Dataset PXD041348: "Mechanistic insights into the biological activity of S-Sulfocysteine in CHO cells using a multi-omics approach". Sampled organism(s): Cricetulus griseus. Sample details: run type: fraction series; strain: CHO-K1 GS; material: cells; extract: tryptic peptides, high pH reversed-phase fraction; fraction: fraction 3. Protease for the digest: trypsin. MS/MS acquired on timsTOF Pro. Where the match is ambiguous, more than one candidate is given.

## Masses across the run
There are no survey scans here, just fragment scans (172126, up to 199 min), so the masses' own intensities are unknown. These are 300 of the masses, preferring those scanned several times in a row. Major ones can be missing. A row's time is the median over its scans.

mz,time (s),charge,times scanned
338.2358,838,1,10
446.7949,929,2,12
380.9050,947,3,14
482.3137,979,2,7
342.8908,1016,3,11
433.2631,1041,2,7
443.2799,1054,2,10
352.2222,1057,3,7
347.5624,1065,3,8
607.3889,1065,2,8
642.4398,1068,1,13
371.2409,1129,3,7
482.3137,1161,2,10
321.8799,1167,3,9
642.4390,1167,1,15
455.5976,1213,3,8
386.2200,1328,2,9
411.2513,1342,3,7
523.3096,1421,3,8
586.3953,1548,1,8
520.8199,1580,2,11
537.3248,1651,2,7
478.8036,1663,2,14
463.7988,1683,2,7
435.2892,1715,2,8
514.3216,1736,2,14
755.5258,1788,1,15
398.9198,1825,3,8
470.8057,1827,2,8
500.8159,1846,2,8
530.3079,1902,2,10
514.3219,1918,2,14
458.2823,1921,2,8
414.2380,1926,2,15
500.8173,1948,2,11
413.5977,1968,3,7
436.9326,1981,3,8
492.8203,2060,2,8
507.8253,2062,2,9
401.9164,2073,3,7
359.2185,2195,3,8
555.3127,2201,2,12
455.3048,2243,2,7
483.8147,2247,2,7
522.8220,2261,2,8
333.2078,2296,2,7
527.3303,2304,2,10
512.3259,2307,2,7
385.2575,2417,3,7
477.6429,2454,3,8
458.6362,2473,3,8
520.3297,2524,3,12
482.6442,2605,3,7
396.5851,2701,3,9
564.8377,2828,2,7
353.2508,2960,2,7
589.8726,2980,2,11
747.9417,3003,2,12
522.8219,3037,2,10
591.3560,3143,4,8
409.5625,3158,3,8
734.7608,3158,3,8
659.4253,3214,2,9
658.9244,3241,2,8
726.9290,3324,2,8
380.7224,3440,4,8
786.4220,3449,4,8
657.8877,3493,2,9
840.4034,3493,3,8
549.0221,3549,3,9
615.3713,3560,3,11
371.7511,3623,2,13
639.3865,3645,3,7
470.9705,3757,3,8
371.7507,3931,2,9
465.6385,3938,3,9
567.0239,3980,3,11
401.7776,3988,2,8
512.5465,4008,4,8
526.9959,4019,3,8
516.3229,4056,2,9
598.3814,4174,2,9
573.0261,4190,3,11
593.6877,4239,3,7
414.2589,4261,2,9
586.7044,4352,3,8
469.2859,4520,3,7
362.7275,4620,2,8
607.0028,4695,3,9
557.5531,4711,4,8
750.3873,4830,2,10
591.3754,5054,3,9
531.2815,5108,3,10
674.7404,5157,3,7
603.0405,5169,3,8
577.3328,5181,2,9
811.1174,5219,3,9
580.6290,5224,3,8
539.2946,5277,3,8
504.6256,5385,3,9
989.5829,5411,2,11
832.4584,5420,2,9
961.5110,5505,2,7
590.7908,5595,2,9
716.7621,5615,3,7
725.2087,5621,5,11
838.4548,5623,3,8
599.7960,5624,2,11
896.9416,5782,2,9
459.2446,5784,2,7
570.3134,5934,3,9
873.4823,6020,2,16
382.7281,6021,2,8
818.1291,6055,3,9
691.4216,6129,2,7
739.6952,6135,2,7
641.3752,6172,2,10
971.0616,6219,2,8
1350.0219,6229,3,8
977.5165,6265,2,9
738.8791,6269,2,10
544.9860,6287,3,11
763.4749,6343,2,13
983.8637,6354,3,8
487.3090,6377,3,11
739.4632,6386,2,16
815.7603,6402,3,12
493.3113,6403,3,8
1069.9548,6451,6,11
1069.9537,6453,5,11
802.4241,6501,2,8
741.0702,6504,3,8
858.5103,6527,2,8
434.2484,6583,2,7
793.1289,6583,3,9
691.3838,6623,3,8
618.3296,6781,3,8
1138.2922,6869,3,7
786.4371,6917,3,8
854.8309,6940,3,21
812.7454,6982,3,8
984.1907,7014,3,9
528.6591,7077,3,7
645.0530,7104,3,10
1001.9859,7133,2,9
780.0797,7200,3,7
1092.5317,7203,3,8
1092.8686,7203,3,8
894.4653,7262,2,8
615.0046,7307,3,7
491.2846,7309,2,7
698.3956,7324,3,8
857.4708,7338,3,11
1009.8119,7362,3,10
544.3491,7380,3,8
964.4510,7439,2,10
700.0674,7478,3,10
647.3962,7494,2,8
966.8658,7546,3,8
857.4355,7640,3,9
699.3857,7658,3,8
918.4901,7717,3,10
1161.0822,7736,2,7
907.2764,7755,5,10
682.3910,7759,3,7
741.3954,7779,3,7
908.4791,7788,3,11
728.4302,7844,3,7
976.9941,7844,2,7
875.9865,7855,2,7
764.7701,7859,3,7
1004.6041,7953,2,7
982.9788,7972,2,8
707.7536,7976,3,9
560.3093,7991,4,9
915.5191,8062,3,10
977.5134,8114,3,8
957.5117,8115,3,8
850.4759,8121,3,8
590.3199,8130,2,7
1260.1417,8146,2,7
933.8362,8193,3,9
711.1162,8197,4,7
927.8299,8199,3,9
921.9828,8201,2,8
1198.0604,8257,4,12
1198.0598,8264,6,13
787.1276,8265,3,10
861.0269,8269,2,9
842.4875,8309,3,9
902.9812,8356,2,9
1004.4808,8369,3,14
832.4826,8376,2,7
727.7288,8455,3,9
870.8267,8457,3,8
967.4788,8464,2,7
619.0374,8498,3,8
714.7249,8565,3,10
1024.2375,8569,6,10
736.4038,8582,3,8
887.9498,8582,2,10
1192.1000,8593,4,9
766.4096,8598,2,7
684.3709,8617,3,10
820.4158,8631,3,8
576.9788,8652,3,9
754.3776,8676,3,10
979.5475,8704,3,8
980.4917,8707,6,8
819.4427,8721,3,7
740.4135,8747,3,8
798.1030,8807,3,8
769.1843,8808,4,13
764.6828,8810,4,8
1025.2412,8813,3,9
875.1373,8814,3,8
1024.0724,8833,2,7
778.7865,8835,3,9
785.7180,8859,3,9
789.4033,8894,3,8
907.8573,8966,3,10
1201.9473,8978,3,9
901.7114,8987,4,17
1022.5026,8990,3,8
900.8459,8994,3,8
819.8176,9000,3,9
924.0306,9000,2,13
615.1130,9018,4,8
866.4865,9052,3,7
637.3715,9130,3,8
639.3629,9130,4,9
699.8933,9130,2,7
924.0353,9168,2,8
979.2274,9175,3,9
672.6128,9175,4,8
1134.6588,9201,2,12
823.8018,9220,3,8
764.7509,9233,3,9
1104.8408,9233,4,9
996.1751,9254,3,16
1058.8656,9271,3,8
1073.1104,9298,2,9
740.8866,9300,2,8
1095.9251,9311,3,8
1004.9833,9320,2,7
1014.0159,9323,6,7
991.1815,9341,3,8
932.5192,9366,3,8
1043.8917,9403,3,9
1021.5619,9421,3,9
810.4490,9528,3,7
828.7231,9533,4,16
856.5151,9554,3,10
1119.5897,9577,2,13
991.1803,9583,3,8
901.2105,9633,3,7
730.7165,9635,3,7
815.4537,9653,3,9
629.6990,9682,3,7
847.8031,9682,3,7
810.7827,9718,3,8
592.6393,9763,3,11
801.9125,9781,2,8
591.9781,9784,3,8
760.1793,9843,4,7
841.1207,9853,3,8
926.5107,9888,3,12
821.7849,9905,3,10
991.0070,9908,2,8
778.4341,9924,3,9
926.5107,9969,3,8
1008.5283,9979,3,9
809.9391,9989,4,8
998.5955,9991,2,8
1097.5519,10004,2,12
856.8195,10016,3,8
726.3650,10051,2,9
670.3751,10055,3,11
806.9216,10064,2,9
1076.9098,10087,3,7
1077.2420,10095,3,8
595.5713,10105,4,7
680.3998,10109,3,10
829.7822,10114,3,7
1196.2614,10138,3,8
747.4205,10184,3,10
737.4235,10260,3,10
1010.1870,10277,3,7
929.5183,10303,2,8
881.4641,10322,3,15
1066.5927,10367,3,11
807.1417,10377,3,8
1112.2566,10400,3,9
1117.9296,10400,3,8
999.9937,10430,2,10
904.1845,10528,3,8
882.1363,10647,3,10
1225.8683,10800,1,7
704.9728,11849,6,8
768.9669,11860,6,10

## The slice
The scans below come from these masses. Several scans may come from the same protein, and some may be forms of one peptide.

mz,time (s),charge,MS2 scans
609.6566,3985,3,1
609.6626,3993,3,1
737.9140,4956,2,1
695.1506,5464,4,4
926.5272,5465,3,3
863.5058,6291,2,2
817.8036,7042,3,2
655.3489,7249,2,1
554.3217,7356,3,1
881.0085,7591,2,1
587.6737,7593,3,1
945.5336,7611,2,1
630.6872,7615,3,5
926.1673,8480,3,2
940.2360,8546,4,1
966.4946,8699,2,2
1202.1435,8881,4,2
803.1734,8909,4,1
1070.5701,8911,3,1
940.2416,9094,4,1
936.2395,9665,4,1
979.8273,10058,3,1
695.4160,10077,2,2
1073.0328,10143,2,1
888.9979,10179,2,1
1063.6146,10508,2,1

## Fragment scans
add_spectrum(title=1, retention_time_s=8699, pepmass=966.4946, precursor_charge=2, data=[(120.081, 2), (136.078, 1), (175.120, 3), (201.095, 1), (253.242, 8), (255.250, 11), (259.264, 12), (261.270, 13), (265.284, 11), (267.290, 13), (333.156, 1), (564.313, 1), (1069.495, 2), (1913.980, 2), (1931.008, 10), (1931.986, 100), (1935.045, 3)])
Ion assignments: y1 (175.120) | y9 (1069.495) | b2 (564.313) | precursor (1931.986) | F immonium (120.081)
Top candidate: (tmtpro)-C(cam)VISVPSFFTDAER
Estimated probability: 0.60

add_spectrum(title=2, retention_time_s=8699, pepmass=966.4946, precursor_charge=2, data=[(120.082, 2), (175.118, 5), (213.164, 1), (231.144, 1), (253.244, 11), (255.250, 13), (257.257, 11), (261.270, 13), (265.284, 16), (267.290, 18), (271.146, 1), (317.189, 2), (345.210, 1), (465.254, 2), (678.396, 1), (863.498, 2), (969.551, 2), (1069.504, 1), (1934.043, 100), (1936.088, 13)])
Ion assignments: y1 (175.118) | y9 (1069.504) | b1 (465.254) | b5 (863.498) | F immonium (120.082)
Top candidate: (tmtpro)-C(cam)VISVPSFFTDAER
Estimated probability: 0.60

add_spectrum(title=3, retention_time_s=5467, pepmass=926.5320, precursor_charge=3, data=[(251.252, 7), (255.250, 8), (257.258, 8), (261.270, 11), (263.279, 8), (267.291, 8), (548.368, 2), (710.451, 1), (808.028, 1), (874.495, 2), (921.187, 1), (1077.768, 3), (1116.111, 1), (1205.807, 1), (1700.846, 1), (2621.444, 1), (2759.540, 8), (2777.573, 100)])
Ion assignments: y2 (548.368) | y5 (1205.807) | y9 2+ (808.028) | y14 2+ (1116.111) | b5 (874.495) | b12 (1700.846) | precursor (2777.573)
Top candidate: (tmtpro)-ELNNVC(cam)EPVVNQPK(tmtpro)PK(tmtpro)
Estimated probability: 0.90

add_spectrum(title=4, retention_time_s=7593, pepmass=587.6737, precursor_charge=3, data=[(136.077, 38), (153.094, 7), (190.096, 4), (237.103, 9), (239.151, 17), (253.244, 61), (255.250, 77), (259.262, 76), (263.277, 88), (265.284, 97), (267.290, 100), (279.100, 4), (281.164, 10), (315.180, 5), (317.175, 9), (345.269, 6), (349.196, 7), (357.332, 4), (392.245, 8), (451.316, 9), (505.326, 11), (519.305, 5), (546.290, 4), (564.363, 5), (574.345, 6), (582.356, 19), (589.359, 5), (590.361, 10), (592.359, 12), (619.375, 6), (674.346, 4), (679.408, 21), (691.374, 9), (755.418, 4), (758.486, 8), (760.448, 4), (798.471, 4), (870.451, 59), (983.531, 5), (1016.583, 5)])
Ion assignments: y1 (451.316) | y2 (582.356) | y3 (679.408) | b1 (392.245) | b2 (505.326) | b3 (592.359) | b4 (755.418) | b5 (870.451) | b6 (983.531) | b3-H2O (574.345) | a3 (564.363) | Y immonium (136.077)
Top candidate: (tmtpro)-SLSYDLVPMK(tmtpro)
Estimated probability: 0.99

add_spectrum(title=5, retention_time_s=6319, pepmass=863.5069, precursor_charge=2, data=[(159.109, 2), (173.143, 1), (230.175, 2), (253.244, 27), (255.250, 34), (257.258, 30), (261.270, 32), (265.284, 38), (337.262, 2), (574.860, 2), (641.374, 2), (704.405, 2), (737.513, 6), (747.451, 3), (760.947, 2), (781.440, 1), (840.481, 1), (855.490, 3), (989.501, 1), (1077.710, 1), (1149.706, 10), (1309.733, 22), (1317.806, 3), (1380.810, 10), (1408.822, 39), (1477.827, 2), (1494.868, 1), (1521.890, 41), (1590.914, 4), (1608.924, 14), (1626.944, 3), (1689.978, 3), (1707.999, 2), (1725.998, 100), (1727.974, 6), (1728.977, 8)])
Ion assignments: y9 (989.501) | b1 (737.513) | b5 (1149.706) | b6 (1309.733) | b7 (1408.822) | b8 (1521.890) | b9 (1608.924) | b9-H2O (1590.914) | a7 (1380.810) | precursor (1725.998)
Top candidate: (tmtpro)-K(tmtpro)PVTDC(cam)VISV
Estimated probability: 0.99

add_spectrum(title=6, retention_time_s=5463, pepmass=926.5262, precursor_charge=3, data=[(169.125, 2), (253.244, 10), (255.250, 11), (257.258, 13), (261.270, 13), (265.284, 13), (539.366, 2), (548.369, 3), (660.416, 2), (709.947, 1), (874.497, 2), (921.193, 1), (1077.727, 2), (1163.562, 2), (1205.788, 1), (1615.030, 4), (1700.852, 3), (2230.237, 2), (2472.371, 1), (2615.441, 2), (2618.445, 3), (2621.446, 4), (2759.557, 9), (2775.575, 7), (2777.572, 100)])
The same precursor as scan 3 and at about the same time. Recurring here: scan 3's b5, b12, y2 and y5.
Ion assignments: y2 (548.369) | y4 (1077.727) | y4 2+ (539.366) | y5 (1205.788) | y6 2+ (660.416) | y7 2+ (709.947) | y9 (1615.030) | b5 (874.497) | b7 (1163.562) | b12 (1700.852) | b14 (2230.237) | precursor (2777.572)
Top candidate: (tmtpro)-ELNNVC(cam)EPVVNQPK(tmtpro)PK(tmtpro)
Estimated probability: 0.90

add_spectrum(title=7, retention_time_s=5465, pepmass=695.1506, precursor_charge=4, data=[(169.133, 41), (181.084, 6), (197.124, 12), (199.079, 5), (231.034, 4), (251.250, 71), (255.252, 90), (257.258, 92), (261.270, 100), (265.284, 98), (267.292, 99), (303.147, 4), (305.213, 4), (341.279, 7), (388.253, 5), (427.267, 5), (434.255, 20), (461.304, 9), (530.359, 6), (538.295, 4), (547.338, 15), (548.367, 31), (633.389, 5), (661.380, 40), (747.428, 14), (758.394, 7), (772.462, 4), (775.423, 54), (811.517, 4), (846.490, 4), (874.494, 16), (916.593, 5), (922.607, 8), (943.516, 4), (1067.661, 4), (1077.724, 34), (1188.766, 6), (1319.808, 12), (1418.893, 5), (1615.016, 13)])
The same neutral mass as scan 6, in a different charge state and at about the same time. Recurring here: scan 6's b5, y2, y4 and y9.
Ion assignments: y2 (548.367) | y4 (1077.724) | y7 (1418.893) | y9 (1615.016) | b1 (434.255) | b2 (547.338) | b3 (661.380) | b4 (775.423) | b5 (874.494) | y2-H2O (530.359) | y5-NH3 (1188.766) | b4-NH3 (758.394) | a3 (633.389) | a4 (747.428) | int PVVNQ (538.295) | int NQPK(tmtpro) (772.462) | cleaved tag (305.213)
Top candidate: (tmtpro)-ELNNVC(cam)EPVVNQPK(tmtpro)PK(tmtpro)
Estimated probability: 0.99

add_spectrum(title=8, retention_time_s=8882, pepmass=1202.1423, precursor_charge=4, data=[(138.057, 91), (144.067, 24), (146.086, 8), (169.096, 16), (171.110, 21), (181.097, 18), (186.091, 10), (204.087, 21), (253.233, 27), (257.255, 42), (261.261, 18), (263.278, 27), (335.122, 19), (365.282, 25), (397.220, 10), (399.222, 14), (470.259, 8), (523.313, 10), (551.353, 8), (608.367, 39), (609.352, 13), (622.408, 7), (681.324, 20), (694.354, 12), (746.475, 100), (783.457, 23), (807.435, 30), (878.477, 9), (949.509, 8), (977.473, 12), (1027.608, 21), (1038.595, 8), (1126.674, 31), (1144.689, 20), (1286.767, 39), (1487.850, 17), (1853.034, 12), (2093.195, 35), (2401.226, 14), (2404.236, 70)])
Ion assignments: no assignments
Top candidate: unknown

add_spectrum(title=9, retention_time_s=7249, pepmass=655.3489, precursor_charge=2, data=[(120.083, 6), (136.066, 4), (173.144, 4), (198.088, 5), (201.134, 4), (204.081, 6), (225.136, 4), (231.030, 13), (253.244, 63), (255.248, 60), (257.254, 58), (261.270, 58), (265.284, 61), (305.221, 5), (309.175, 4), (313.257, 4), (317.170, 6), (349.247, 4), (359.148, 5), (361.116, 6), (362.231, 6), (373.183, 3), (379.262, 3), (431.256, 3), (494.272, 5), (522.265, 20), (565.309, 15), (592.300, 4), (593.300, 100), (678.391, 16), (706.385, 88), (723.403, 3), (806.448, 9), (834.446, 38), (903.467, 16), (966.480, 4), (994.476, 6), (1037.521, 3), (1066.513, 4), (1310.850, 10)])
Ion assignments: b1 (362.231) | b2 (522.265) | b3 (593.300) | b4 (706.385) | b5 (834.446) | b6 (994.476) | a2 (494.272) | a3 (565.309) | a4 (678.391) | a5 (806.448) | a6 (966.480)
Top candidate: (tmtpro)-GC(cam)ALQC(cam)AIL
Estimated probability: 0.95

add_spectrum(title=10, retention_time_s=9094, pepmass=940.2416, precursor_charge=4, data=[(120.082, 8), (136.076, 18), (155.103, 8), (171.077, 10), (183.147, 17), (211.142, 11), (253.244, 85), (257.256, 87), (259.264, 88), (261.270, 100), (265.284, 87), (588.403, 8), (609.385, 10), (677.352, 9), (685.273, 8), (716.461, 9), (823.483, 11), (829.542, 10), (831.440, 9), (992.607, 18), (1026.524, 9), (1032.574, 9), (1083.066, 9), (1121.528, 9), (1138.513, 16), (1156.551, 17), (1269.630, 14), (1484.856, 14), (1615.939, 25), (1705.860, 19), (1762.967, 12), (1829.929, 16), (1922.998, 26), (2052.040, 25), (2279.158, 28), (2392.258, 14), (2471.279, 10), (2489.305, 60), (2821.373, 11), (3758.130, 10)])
Ion assignments: y3 (609.385) | y5 (823.483) | y8 (1484.856) | y10 (1762.967) | y11 (1922.998) | y12 (2052.040) | y12 2+ (1026.524) | y13 2+ (1083.066) | y14 (2279.158) | y15 (2392.258) | y16 (2489.305) | b8 (1156.551) | b9 (1269.630) | y16-H2O (2471.279) | F immonium (120.082)
Top candidate: (tmtpro)-LM(ox)SSNSTDLPLNIEC(cam)FMNDK(tmtpro)DVSAK(tmtpro)
Estimated probability: 0.90
Likely co-fragmented peptide: (tmtpro)-AVLQLYPENSEQLELITTQATR [z=3] - b3 (588.403) | b4 (716.461) | b5 (829.542) | b6 (992.607) | y9 (1032.574) | y16 (1829.929)

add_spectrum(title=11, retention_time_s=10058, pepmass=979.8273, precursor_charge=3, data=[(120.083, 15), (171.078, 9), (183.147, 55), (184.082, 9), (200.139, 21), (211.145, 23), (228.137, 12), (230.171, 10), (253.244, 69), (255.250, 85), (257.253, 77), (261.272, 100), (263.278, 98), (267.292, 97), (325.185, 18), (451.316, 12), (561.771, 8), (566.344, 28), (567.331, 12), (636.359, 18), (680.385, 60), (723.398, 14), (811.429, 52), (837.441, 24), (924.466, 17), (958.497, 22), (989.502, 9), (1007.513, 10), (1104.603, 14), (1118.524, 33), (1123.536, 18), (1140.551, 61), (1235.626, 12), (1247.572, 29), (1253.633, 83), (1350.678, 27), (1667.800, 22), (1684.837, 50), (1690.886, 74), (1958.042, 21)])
Ion assignments: y1 (451.316) | y2 (566.344) | y3 (680.385) | y4 (811.429) | y5 (958.497) | y6 (1118.524) | y7 (1247.572) | y11 (1684.837) | y14 2+ (1007.513) | b3 (636.359) | b4 (723.398) | b5 (837.441) | b6 (924.466) | b8 (1140.551) | b9 (1253.633) | b10 (1350.678) | b13 (1690.886) | y11-NH3 (1667.800) | b8-NH3 (1123.536) | b9-H2O (1235.626) | int LP-CO (183.147) | int LP (211.145) | int PLN (325.185) | F immonium (120.083)
Top candidate: (tmtpro)-LMSSNSTDLPLNIEC(cam)FMNDK(tmtpro)
Estimated probability: 0.99

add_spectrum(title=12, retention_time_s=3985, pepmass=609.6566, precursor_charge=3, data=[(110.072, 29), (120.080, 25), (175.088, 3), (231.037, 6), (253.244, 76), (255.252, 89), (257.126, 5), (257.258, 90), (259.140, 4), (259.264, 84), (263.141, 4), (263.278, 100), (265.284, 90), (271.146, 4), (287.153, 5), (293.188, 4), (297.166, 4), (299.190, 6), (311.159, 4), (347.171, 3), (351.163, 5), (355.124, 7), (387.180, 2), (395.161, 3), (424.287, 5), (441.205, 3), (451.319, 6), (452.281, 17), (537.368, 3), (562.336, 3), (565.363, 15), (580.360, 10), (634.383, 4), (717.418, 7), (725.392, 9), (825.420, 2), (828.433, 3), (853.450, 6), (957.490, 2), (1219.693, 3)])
Ion assignments: y1 (451.319) | y2 (580.360) | y3 (717.418) | b1 (452.281) | b2 (565.363) | b3 (725.392) | b4 (853.450) | y5-NH3 (957.490) | a1 (424.287) | a2 (537.368) | H immonium (110.072) | F immonium (120.080)
Top candidate: (tmtpro)-FIC(cam)QQEHEK(tmtpro)
Estimated probability: 0.90

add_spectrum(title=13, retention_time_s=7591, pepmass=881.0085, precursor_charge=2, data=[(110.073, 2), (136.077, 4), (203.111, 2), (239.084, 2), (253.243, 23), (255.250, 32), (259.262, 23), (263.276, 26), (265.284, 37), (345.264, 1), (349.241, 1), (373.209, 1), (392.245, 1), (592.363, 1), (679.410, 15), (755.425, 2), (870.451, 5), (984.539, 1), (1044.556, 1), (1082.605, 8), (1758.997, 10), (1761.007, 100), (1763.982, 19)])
Same neutral mass as scan 4, at another charge and at about the same time. Recurring here: that scan's b1, b3, b4, b5 and y3.
Ion assignments: y3 (679.410) | b1 (392.245) | b3 (592.363) | b4 (755.425) | b5 (870.451) | b7 (1082.605) | precursor (1761.007) | Y immonium (136.077)
Top candidate: (tmtpro)-SLSYDLVPMK(tmtpro)
Estimated probability: 0.85

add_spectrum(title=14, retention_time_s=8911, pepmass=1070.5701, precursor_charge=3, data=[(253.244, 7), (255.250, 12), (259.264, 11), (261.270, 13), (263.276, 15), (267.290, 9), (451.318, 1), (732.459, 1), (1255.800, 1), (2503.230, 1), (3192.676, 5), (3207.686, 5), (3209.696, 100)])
Ion assignments: y1 (451.318) | y6 (1255.800) | precursor (3209.696)
Top candidate: (tmtpro)-STDLPLNIEC(cam)FMNDK(tmtpro)DVSAK(tmtpro)
Estimated probability: 0.60

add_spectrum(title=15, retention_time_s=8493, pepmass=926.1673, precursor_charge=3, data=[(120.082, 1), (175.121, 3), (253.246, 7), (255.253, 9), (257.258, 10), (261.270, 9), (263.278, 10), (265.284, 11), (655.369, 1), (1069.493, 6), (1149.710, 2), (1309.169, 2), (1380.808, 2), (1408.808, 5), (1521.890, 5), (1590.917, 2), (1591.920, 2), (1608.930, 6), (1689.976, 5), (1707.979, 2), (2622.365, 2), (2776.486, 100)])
Compared with scan 5, the neutral mass is about 1050.48 Da heavier. Shared peaks include scan 5's b5, b7, b8 and b9.
Ion assignments: y1 (175.121) | y9 (1069.493) | b5 (1149.710) | b6 2+ (655.369) | b7 (1408.808) | b8 (1521.890) | b9 (1608.930) | b10 (1707.979) | b9-H2O (1590.917) | b9-NH3 (1591.920) | b10-H2O (1689.976) | a7 (1380.808) | precursor (2776.486) | F immonium (120.082)
Top candidate: (tmtpro)-K(tmtpro)PVTDC(cam)VISVPSFFTDAER
Estimated probability: 0.90

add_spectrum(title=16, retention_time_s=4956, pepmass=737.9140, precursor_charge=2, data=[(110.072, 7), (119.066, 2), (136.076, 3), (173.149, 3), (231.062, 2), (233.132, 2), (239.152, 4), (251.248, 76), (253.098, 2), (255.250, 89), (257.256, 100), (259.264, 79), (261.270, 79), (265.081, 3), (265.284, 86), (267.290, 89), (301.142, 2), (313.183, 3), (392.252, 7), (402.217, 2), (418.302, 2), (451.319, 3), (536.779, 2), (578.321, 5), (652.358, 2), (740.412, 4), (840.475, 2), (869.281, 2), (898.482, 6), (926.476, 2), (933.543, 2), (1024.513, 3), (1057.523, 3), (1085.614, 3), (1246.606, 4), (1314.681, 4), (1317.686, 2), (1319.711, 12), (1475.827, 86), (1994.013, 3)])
Ion assignments: y1 (451.319) | y4 (840.475) | y6 (1057.523) | b1 (418.302) | b2 (578.321) | b6 (1024.513) | Y immonium (136.076)
Top candidate: (tmtpro)-LC(cam)GPYEK(tmtpro)
Estimated probability: 0.90

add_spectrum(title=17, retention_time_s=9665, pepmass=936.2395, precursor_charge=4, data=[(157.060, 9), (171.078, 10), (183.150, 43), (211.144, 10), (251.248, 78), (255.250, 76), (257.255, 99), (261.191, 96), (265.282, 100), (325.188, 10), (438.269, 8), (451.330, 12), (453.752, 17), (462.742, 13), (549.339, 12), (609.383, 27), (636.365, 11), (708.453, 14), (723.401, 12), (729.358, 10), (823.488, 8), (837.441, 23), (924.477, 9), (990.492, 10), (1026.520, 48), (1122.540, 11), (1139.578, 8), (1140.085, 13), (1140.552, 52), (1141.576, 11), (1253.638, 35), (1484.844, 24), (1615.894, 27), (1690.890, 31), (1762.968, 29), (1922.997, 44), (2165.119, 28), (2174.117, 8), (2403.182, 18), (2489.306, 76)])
Against scan 10, the neutral mass is about 16.01 Da lighter. Recurring here: scan 10's y3, y5, y8, y10, y11, y12 2+ and y16. Shifted by that mass: that scan's b8 to 1140.552, b9 to 1253.638.
Ion assignments: y3 (609.383) | y4 (708.453) | y5 (823.488) | y8 (1484.844) | y9 (1615.894) | y10 (1762.968) | y11 (1922.997) | y12 2+ (1026.520) | y13 (2165.119) | y14 2+ (1140.085) | y16 (2489.306) | b2 (549.339) | b3 (636.365) | b4 (723.401) | b5 (837.441) | b6 (924.477) | b8 (1140.552) | b9 (1253.638) | b13 (1690.890) | b8-H2O (1122.540) | int LP-CO (183.150) | int LP (211.144) | int PLN (325.188) | int LPLN (438.269)
Top candidate: (tmtpro)-LMSSNSTDLPLNIEC(cam)FMNDK(tmtpro)DVSAK(tmtpro)
Estimated probability: 0.99

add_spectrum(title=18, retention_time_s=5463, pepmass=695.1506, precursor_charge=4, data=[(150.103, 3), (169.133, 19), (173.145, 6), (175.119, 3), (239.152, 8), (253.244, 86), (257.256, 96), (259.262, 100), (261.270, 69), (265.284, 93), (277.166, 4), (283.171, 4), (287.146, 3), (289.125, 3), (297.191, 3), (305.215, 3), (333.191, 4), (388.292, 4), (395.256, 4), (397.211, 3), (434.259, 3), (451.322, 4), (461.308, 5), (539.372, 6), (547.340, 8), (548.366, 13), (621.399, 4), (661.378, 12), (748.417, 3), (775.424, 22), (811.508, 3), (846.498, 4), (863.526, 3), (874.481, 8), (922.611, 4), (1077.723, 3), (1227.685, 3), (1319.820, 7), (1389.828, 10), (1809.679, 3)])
The same precursor as scan 7 and at about the same time. Shared peaks include scan 7's b1, b2, b3, b4, b5, y2 and y4.
Ion assignments: y1 (451.322) | y2 (548.366) | y4 (1077.723) | y4 2+ (539.372) | y6 (1319.820) | b1 (434.259) | b2 (547.340) | b3 (661.378) | b4 (775.424) | b5 (874.481) | y10-H2O 2+ (863.526) | a5 (846.498) | cleaved tag (305.215)
Top candidate: (tmtpro)-ELNNVC(cam)EPVVNQPK(tmtpro)PK(tmtpro)
Estimated probability: 0.90

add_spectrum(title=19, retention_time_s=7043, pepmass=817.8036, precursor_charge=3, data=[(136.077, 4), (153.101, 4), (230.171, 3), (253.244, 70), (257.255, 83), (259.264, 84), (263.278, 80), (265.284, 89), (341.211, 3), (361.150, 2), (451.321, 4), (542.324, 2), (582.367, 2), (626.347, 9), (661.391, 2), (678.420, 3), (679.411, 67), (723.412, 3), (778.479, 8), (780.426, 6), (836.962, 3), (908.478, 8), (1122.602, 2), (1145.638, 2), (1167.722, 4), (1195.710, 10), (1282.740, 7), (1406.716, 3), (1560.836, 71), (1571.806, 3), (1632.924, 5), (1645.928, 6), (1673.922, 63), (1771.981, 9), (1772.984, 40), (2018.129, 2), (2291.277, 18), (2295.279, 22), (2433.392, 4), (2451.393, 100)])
Against scan 13, this peptide measures about 690.39 Da heavier. Recurring here: scan 13's y3. Shifted by that mass: that scan's b3 to 1282.740 (b6 here), b5 to 1560.836 (b8 here), b7 to 1772.984 (b10 here).
Ion assignments: y1 (451.321) | y2 (582.367) | y3 (679.411) | y4 (778.479) | y12 (2018.129) | b5 (1195.710) | b6 (1282.740) | b7 2+ (723.412) | b8 (1560.836) | b9 (1673.922) | b10 (1772.984) | a5 (1167.722) | a9 (1645.928) | precursor (2451.393) | Y immonium (136.077)
Top candidate: (tmtpro)-EK(tmtpro)ESLSYDLVPMK(tmtpro)
Estimated probability: 0.99

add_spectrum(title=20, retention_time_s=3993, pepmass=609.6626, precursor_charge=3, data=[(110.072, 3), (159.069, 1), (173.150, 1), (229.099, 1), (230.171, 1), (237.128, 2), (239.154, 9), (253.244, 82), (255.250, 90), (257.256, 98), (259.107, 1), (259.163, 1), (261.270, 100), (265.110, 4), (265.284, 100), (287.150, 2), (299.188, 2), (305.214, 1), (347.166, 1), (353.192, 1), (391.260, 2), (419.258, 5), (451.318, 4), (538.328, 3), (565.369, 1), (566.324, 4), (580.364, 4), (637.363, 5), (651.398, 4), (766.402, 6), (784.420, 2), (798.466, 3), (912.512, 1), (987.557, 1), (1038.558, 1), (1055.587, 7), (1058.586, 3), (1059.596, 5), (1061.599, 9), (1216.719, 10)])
Same precursor as scan 12 and at about the same time. The peaks in common include scan 12's b2, y1 and y2.
Ion assignments: y1 (451.318) | y2 (580.364) | b2 (565.369) | H immonium (110.072) | cleaved tag (305.214)
Top candidate: (tmtpro)-FIC(cam)QQEHEK(tmtpro)
Estimated probability: 0.90

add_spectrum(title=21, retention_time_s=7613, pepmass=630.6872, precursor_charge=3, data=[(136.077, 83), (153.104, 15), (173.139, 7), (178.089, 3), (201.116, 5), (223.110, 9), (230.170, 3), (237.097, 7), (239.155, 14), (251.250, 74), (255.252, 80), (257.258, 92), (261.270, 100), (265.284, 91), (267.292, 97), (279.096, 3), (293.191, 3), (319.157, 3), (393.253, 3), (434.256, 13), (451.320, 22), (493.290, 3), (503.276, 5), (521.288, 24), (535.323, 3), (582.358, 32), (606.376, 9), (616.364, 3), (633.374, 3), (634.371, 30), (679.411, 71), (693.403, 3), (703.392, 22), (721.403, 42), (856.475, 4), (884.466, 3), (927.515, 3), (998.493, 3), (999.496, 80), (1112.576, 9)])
Compared with scan 13, this peptide measures about 129.04 Da heavier. Recurring here: that scan's y3. Shifted by that mass: scan 13's b1 to 521.288 (b2 here), b3 to 721.403 (b4 here), b4 to 884.466 (b5 here), b5 to 999.496 (b6 here).
Ion assignments: y1 (451.320) | y2 (582.358) | y3 (679.411) | b1 (434.256) | b2 (521.288) | b3 (634.371) | b4 (721.403) | b5 (884.466) | b6 (999.496) | b7 (1112.576) | b2-H2O (503.276) | b3-H2O (616.364) | b4-H2O (703.392) | a2 (493.290) | a3 (606.376) | a5 (856.475) | int YD (279.096) | Y immonium (136.077)
Top candidate: (tmtpro)-ESLSYDLVPMK(tmtpro)
Estimated probability: 0.99

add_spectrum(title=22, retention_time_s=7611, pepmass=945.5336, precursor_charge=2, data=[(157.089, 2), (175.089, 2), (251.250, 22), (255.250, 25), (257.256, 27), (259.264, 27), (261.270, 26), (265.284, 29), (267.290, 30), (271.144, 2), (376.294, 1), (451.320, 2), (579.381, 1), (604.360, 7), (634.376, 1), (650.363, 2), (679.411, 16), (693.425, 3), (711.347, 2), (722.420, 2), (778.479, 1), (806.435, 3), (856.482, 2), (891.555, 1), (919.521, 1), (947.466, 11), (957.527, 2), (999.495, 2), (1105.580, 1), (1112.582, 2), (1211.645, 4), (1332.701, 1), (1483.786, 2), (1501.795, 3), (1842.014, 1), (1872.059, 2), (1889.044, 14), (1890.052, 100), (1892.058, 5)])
Same neutral mass as scan 21, at another charge and at about the same time. The peaks in common include that scan's b3, b6, b7, y1 and y3.
Ion assignments: y1 (451.320) | y3 (679.411) | y4 (778.479) | y5 (891.555) | b3 (634.376) | b6 (999.495) | b7 (1112.582) | b8 (1211.645) | precursor (1890.052)
Top candidate: (tmtpro)-ESLSYDLVPMK(tmtpro)
Estimated probability: 0.90

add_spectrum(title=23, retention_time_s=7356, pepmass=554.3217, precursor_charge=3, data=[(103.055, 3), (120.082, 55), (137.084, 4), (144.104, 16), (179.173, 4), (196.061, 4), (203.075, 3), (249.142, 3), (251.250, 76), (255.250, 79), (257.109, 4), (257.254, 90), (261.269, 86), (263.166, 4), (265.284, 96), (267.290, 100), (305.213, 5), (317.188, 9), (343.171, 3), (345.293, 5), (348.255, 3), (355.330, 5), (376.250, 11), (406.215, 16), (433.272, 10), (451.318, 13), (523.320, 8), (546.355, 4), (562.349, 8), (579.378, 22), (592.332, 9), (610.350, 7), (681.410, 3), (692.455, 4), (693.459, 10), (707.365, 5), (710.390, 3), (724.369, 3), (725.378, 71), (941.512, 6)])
Ion assignments: y1 (451.318) | y2 (579.378) | y3 (692.455) | b1 (376.250) | b2 (523.320) | b3 (610.350) | b4 (725.378) | y2-NH3 (562.349) | b3-H2O (592.332) | b4-H2O (707.365) | a1 (348.255) | F immonium (120.082) | cleaved tag (305.213)
Top candidate: (tmtpro)-AFSDPFIQK(tmtpro)
Estimated probability: 0.99

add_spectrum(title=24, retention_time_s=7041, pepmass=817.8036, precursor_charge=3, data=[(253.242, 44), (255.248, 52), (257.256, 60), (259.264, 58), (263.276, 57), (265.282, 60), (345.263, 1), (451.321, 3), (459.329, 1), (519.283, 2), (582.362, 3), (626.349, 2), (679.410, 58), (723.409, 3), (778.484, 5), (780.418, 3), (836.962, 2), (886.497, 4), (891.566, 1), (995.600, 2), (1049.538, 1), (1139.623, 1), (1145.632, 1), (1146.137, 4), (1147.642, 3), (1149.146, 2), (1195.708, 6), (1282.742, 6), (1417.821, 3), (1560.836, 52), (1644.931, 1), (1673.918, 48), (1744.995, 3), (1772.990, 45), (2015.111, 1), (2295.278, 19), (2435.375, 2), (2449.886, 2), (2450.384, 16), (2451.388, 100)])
The same precursor as scan 19 and at about the same time. The peaks in common include that scan's b7 2+, b8, b9, b10, y1, y2, y3 and y4.
Ion assignments: y1 (451.321) | y2 (582.362) | y3 (679.410) | y4 (778.484) | y5 (891.566) | b3 (995.600) | b5 (1195.708) | b6 (1282.742) | b7 2+ (723.409) | b8 (1560.836) | b9 (1673.918) | b10 (1772.990) | a10 (1744.995) | precursor (2451.388)
Top candidate: (tmtpro)-EK(tmtpro)ESLSYDLVPMK(tmtpro)
Estimated probability: 0.99

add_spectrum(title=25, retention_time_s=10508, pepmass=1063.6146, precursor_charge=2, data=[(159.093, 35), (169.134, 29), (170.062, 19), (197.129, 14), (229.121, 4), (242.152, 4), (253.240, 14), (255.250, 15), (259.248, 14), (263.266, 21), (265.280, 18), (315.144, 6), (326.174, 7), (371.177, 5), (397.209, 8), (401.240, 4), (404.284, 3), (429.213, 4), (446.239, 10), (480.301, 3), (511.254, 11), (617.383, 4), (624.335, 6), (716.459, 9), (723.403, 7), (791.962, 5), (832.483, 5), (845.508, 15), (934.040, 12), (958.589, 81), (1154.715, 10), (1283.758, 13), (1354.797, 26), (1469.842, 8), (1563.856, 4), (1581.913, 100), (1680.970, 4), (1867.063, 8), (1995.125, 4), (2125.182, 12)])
Ion assignments: y3 (446.239) | b1 (404.284) | b3 (617.383) | b4 (716.459) | b5 (845.508) | b6 (958.589) | b8 (1154.715) | b9 (1283.758) | b10 (1354.797) | b12 (1581.913) | b13 (1680.970) | b14 (1867.063) | b15 (1995.125) | y2-H2O (242.152) | y3-NH3 (429.213) | int PV-CO (169.134) | int PV (197.129) | int WQ (315.144) | int PVEA (397.209) | int PVEAN (511.254) | int PVEANL (624.335) | W immonium (159.093)
Top candidate: (tmtpro)-VVNVELPVEANLVWQL
Estimated probability: 0.99

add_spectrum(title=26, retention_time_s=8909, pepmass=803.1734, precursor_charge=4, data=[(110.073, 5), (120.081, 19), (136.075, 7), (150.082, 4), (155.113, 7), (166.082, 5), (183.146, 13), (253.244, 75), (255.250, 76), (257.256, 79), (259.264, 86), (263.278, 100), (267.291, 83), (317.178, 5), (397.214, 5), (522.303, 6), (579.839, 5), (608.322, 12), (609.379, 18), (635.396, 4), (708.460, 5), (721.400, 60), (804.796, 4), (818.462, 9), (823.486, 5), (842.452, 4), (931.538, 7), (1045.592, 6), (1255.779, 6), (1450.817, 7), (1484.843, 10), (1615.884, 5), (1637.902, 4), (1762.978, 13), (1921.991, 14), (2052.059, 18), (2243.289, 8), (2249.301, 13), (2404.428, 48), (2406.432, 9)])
Compared with scan 17, this peptide measures about 532.26 Da lighter. Shared peaks include that scan's y3, y4, y5, y8, y9 and y10.
Ion assignments: y3 (609.379) | y4 (708.460) | y5 (823.486) | y6 (1255.779) | y8 (1484.843) | y9 (1615.884) | y10 (1762.978) | y12 (2052.059) | b3 (608.322) | b4 (721.400) | b5 (818.462) | b6 (931.538) | b7 (1045.592) | F immonium (120.081)
Top candidate: (tmtpro)-STDLPLNIEC(cam)FMNDK(tmtpro)DVSAK(tmtpro)
Estimated probability: 0.90

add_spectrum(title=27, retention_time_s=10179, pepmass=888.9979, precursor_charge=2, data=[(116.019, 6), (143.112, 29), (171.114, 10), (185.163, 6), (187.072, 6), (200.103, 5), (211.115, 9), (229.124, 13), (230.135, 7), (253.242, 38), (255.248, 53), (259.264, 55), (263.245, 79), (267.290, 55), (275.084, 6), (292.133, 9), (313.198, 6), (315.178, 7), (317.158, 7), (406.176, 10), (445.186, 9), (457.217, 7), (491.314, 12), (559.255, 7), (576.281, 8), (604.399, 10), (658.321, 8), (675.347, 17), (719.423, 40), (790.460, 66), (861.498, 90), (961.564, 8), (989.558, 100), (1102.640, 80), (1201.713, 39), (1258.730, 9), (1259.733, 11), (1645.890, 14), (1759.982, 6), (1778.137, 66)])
Ion assignments: y2 (292.133) | y3 (406.176) | y5 (576.281) | y6 (675.347) | b2 (491.314) | b3 (604.399) | b4 (719.423) | b5 (790.460) | b6 (861.498) | b7 (989.558) | b8 (1102.640) | b9 (1201.713) | b10 (1258.730) | b13 (1645.890) | y5-NH3 (559.255) | y6-NH3 (658.321) | a7 (961.564) | int GL (171.114) | int DA (187.072) | int AQ (200.103) | int GLNC(cam) (445.186) | b10 isotope (1259.733)
Top candidate: (tmtpro)-SVLDAAQIVGLNC(cam)L
Estimated probability: 0.99

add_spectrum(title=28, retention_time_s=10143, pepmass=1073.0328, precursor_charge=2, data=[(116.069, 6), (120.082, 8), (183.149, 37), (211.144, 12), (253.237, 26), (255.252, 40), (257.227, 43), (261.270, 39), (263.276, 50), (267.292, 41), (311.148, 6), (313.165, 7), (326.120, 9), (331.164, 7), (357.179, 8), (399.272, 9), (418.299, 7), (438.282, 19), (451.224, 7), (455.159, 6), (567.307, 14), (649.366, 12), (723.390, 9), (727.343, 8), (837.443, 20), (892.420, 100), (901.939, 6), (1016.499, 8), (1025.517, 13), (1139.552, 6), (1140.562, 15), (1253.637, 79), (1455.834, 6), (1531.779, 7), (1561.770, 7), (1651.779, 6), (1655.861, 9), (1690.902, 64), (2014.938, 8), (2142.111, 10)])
Compared with scan 11, this peptide measures about 792.41 Da lighter. Recurring here: scan 11's b4, b5, b8, b9 and b13. Shifted by that mass: scan 11's y6 to 326.120 (y2 here), y7 to 455.159 (y3 here), y11 to 892.420 (y7 here).
Ion assignments: y2 (326.120) | y3 (455.159) | y7 (892.420) | b1 (418.299) | b4 (723.390) | b5 (837.443) | b7 (1025.517) | b8 (1140.562) | b9 (1253.637) | b13 (1690.902) | int LP-CO (183.149) | int LP (211.144) | int NIE (357.179) | int PLNIEC(cam) (727.343) | F immonium (120.082)
Top candidate: (tmtpro)-LMSSNSTDLPLNIEC(cam)F
Estimated probability: 0.99

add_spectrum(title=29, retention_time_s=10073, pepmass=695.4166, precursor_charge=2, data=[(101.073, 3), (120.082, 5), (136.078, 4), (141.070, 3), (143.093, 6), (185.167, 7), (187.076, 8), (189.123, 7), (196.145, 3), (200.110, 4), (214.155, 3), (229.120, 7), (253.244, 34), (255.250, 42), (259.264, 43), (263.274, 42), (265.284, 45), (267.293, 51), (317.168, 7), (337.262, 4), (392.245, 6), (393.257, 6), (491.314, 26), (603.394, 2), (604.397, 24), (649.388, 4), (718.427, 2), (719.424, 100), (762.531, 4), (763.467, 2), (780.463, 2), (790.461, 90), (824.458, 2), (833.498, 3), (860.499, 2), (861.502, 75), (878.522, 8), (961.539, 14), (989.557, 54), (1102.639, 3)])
Against scan 27, this peptide measures about 387.16 Da lighter. Recurring here: scan 27's b2, b3, b4, b5, b6, b7 and b8. Shifted by that mass: scan 27's y5 to 189.123 (y2 here).
Ion assignments: y2 (189.123) | b1 (392.245) | b2 (491.314) | b3 (604.397) | b4 (719.424) | b5 (790.461) | b6 (861.502) | b7 (989.557) | b8 (1102.639) | a6 (833.498) | int LD (229.120)
Top candidate: (tmtpro)-SVLDAAQIVGL
Estimated probability: 0.99

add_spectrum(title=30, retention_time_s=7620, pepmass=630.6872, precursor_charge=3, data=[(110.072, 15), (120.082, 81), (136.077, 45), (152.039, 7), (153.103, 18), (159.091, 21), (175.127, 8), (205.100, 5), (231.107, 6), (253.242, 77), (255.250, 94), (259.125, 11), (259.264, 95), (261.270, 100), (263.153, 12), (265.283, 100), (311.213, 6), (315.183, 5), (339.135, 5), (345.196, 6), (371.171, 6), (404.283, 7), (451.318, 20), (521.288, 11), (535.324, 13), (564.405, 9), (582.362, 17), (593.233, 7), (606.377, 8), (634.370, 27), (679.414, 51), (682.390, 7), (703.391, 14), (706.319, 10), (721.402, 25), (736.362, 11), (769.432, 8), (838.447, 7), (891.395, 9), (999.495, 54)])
The same precursor as scan 21 and at about the same time. Shared peaks include that scan's b2, b3, b4, b6, y1, y2 and y3.
Ion assignments: y1 (451.318) | y2 (582.362) | y3 (679.414) | b2 (521.288) | b3 (634.370) | b4 (721.402) | b6 (999.495) | b4-H2O (703.391) | a3 (606.377) | Y immonium (136.077)
Top candidate: (tmtpro)-ESLSYDLVPMK(tmtpro)
Estimated probability: 0.99

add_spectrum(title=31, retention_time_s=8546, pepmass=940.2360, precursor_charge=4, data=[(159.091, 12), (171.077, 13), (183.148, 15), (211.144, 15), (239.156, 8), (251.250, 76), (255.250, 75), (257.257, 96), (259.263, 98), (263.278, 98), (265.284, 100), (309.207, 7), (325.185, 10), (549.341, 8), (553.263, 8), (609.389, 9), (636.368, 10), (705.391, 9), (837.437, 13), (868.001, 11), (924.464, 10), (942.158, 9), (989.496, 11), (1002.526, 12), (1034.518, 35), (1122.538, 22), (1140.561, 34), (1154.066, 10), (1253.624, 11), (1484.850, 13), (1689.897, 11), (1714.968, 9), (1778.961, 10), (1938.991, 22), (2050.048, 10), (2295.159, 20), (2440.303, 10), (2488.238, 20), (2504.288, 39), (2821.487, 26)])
Against scan 17, the neutral mass is about 15.99 Da heavier. Recurring here: scan 17's b2, b3, b5, b6, b8, b9, y3 and y8. Shifted by that mass, divided by the ion's charge: that scan's y10 to 1778.961, y11 to 1938.991, y12 2+ to 1034.518.
Ion assignments: y3 (609.389) | y8 (1484.850) | y10 (1778.961) | y11 (1938.991) | y12 2+ (1034.518) | y14 (2295.159) | b2 (549.341) | b3 (636.368) | b5 (837.437) | b6 (924.464) | b8 (1140.561) | b9 (1253.624) | y10-CH4SO (1714.968) | y12-H2O (2050.048) | y12-CH4SO 2+ (1002.526) | y16-NH3 (2488.238) | b4-H2O (705.391) | b8-H2O (1122.538) | int PLN (325.185)
Top candidate: (tmtpro)-LMSSNSTDLPLNIEC(cam)FM(ox)NDK(tmtpro)DVSAK(tmtpro)
Estimated probability: 0.99

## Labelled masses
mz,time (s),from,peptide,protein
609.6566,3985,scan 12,(tmtpro)-FIC(cam)QQEHEK(tmtpro),HSPH1
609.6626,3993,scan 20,(tmtpro)-FIC(cam)QQEHEK(tmtpro),HSPH1
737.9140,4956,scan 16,(tmtpro)-LC(cam)GPYEK(tmtpro),HSPH1
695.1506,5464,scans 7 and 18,(tmtpro)-ELNNVC(cam)EPVVNQPK(tmtpro)PK(tmtpro),HSPH1
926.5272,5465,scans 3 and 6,(tmtpro)-ELNNVC(cam)EPVVNQPK(tmtpro)PK(tmtpro),HSPH1
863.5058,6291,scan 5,(tmtpro)-K(tmtpro)PVTDC(cam)VISV,HSPH1
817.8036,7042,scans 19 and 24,(tmtpro)-EK(tmtpro)ESLSYDLVPMK(tmtpro),HSPH1
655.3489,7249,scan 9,(tmtpro)-GC(cam)ALQC(cam)AIL,HSPH1
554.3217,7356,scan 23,(tmtpro)-AFSDPFIQK(tmtpro),HSPH1
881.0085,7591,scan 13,(tmtpro)-SLSYDLVPMK(tmtpro),HSPH1
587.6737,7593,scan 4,(tmtpro)-SLSYDLVPMK(tmtpro),HSPH1
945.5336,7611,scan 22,(tmtpro)-ESLSYDLVPMK(tmtpro),HSPH1
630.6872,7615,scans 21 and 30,(tmtpro)-ESLSYDLVPMK(tmtpro),HSPH1
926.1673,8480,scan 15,(tmtpro)-K(tmtpro)PVTDC(cam)VISVPSFFTDAER,HSPH1
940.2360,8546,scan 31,(tmtpro)-LMSSNSTDLPLNIEC(cam)FM(ox)NDK(tmtpro)DVSAK(tmtpro),HSPH1
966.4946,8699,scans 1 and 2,(tmtpro)-C(cam)VISVPSFFTDAER (uncertain),"HSPH1, if the peptide is right"
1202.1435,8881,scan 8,not assigned,-
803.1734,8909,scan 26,(tmtpro)-STDLPLNIEC(cam)FMNDK(tmtpro)DVSAK(tmtpro),HSPH1
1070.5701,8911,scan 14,(tmtpro)-STDLPLNIEC(cam)FMNDK(tmtpro)DVSAK(tmtpro) (uncertain),"HSPH1, if the peptide is right"
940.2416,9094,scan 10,(tmtpro)-LM(ox)SSNSTDLPLNIEC(cam)FMNDK(tmtpro)DVSAK(tmtpro),HSPH1
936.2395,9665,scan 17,(tmtpro)-LMSSNSTDLPLNIEC(cam)FMNDK(tmtpro)DVSAK(tmtpro),HSPH1
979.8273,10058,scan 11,(tmtpro)-LMSSNSTDLPLNIEC(cam)FMNDK(tmtpro),HSPH1
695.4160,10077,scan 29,(tmtpro)-SVLDAAQIVGL,HSPH1
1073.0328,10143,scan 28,(tmtpro)-LMSSNSTDLPLNIEC(cam)F,HSPH1
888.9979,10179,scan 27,(tmtpro)-SVLDAAQIVGLNC(cam)L,HSPH1
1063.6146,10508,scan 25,(tmtpro)-VVNVELPVEANLVWQL,HSPH1

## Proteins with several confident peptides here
- Scans 3, 4, 5, 6, 7, 9, 10, 11, 12, 13, 15, 16, 17, 18, 19, 20, 21, 22, 23, 24, 25, 26, 27, 28, 29, 30 and 31: 17 peptides of Heat shock protein 105 kDa (HSPH1, Q60446). These scans cover residues 74-95, 135-153, 155-168, 276-300, 375-383, 592-607, 650-665 and 792-807 of its 858 residues. Scans 1, 2 and 14 may belong here too.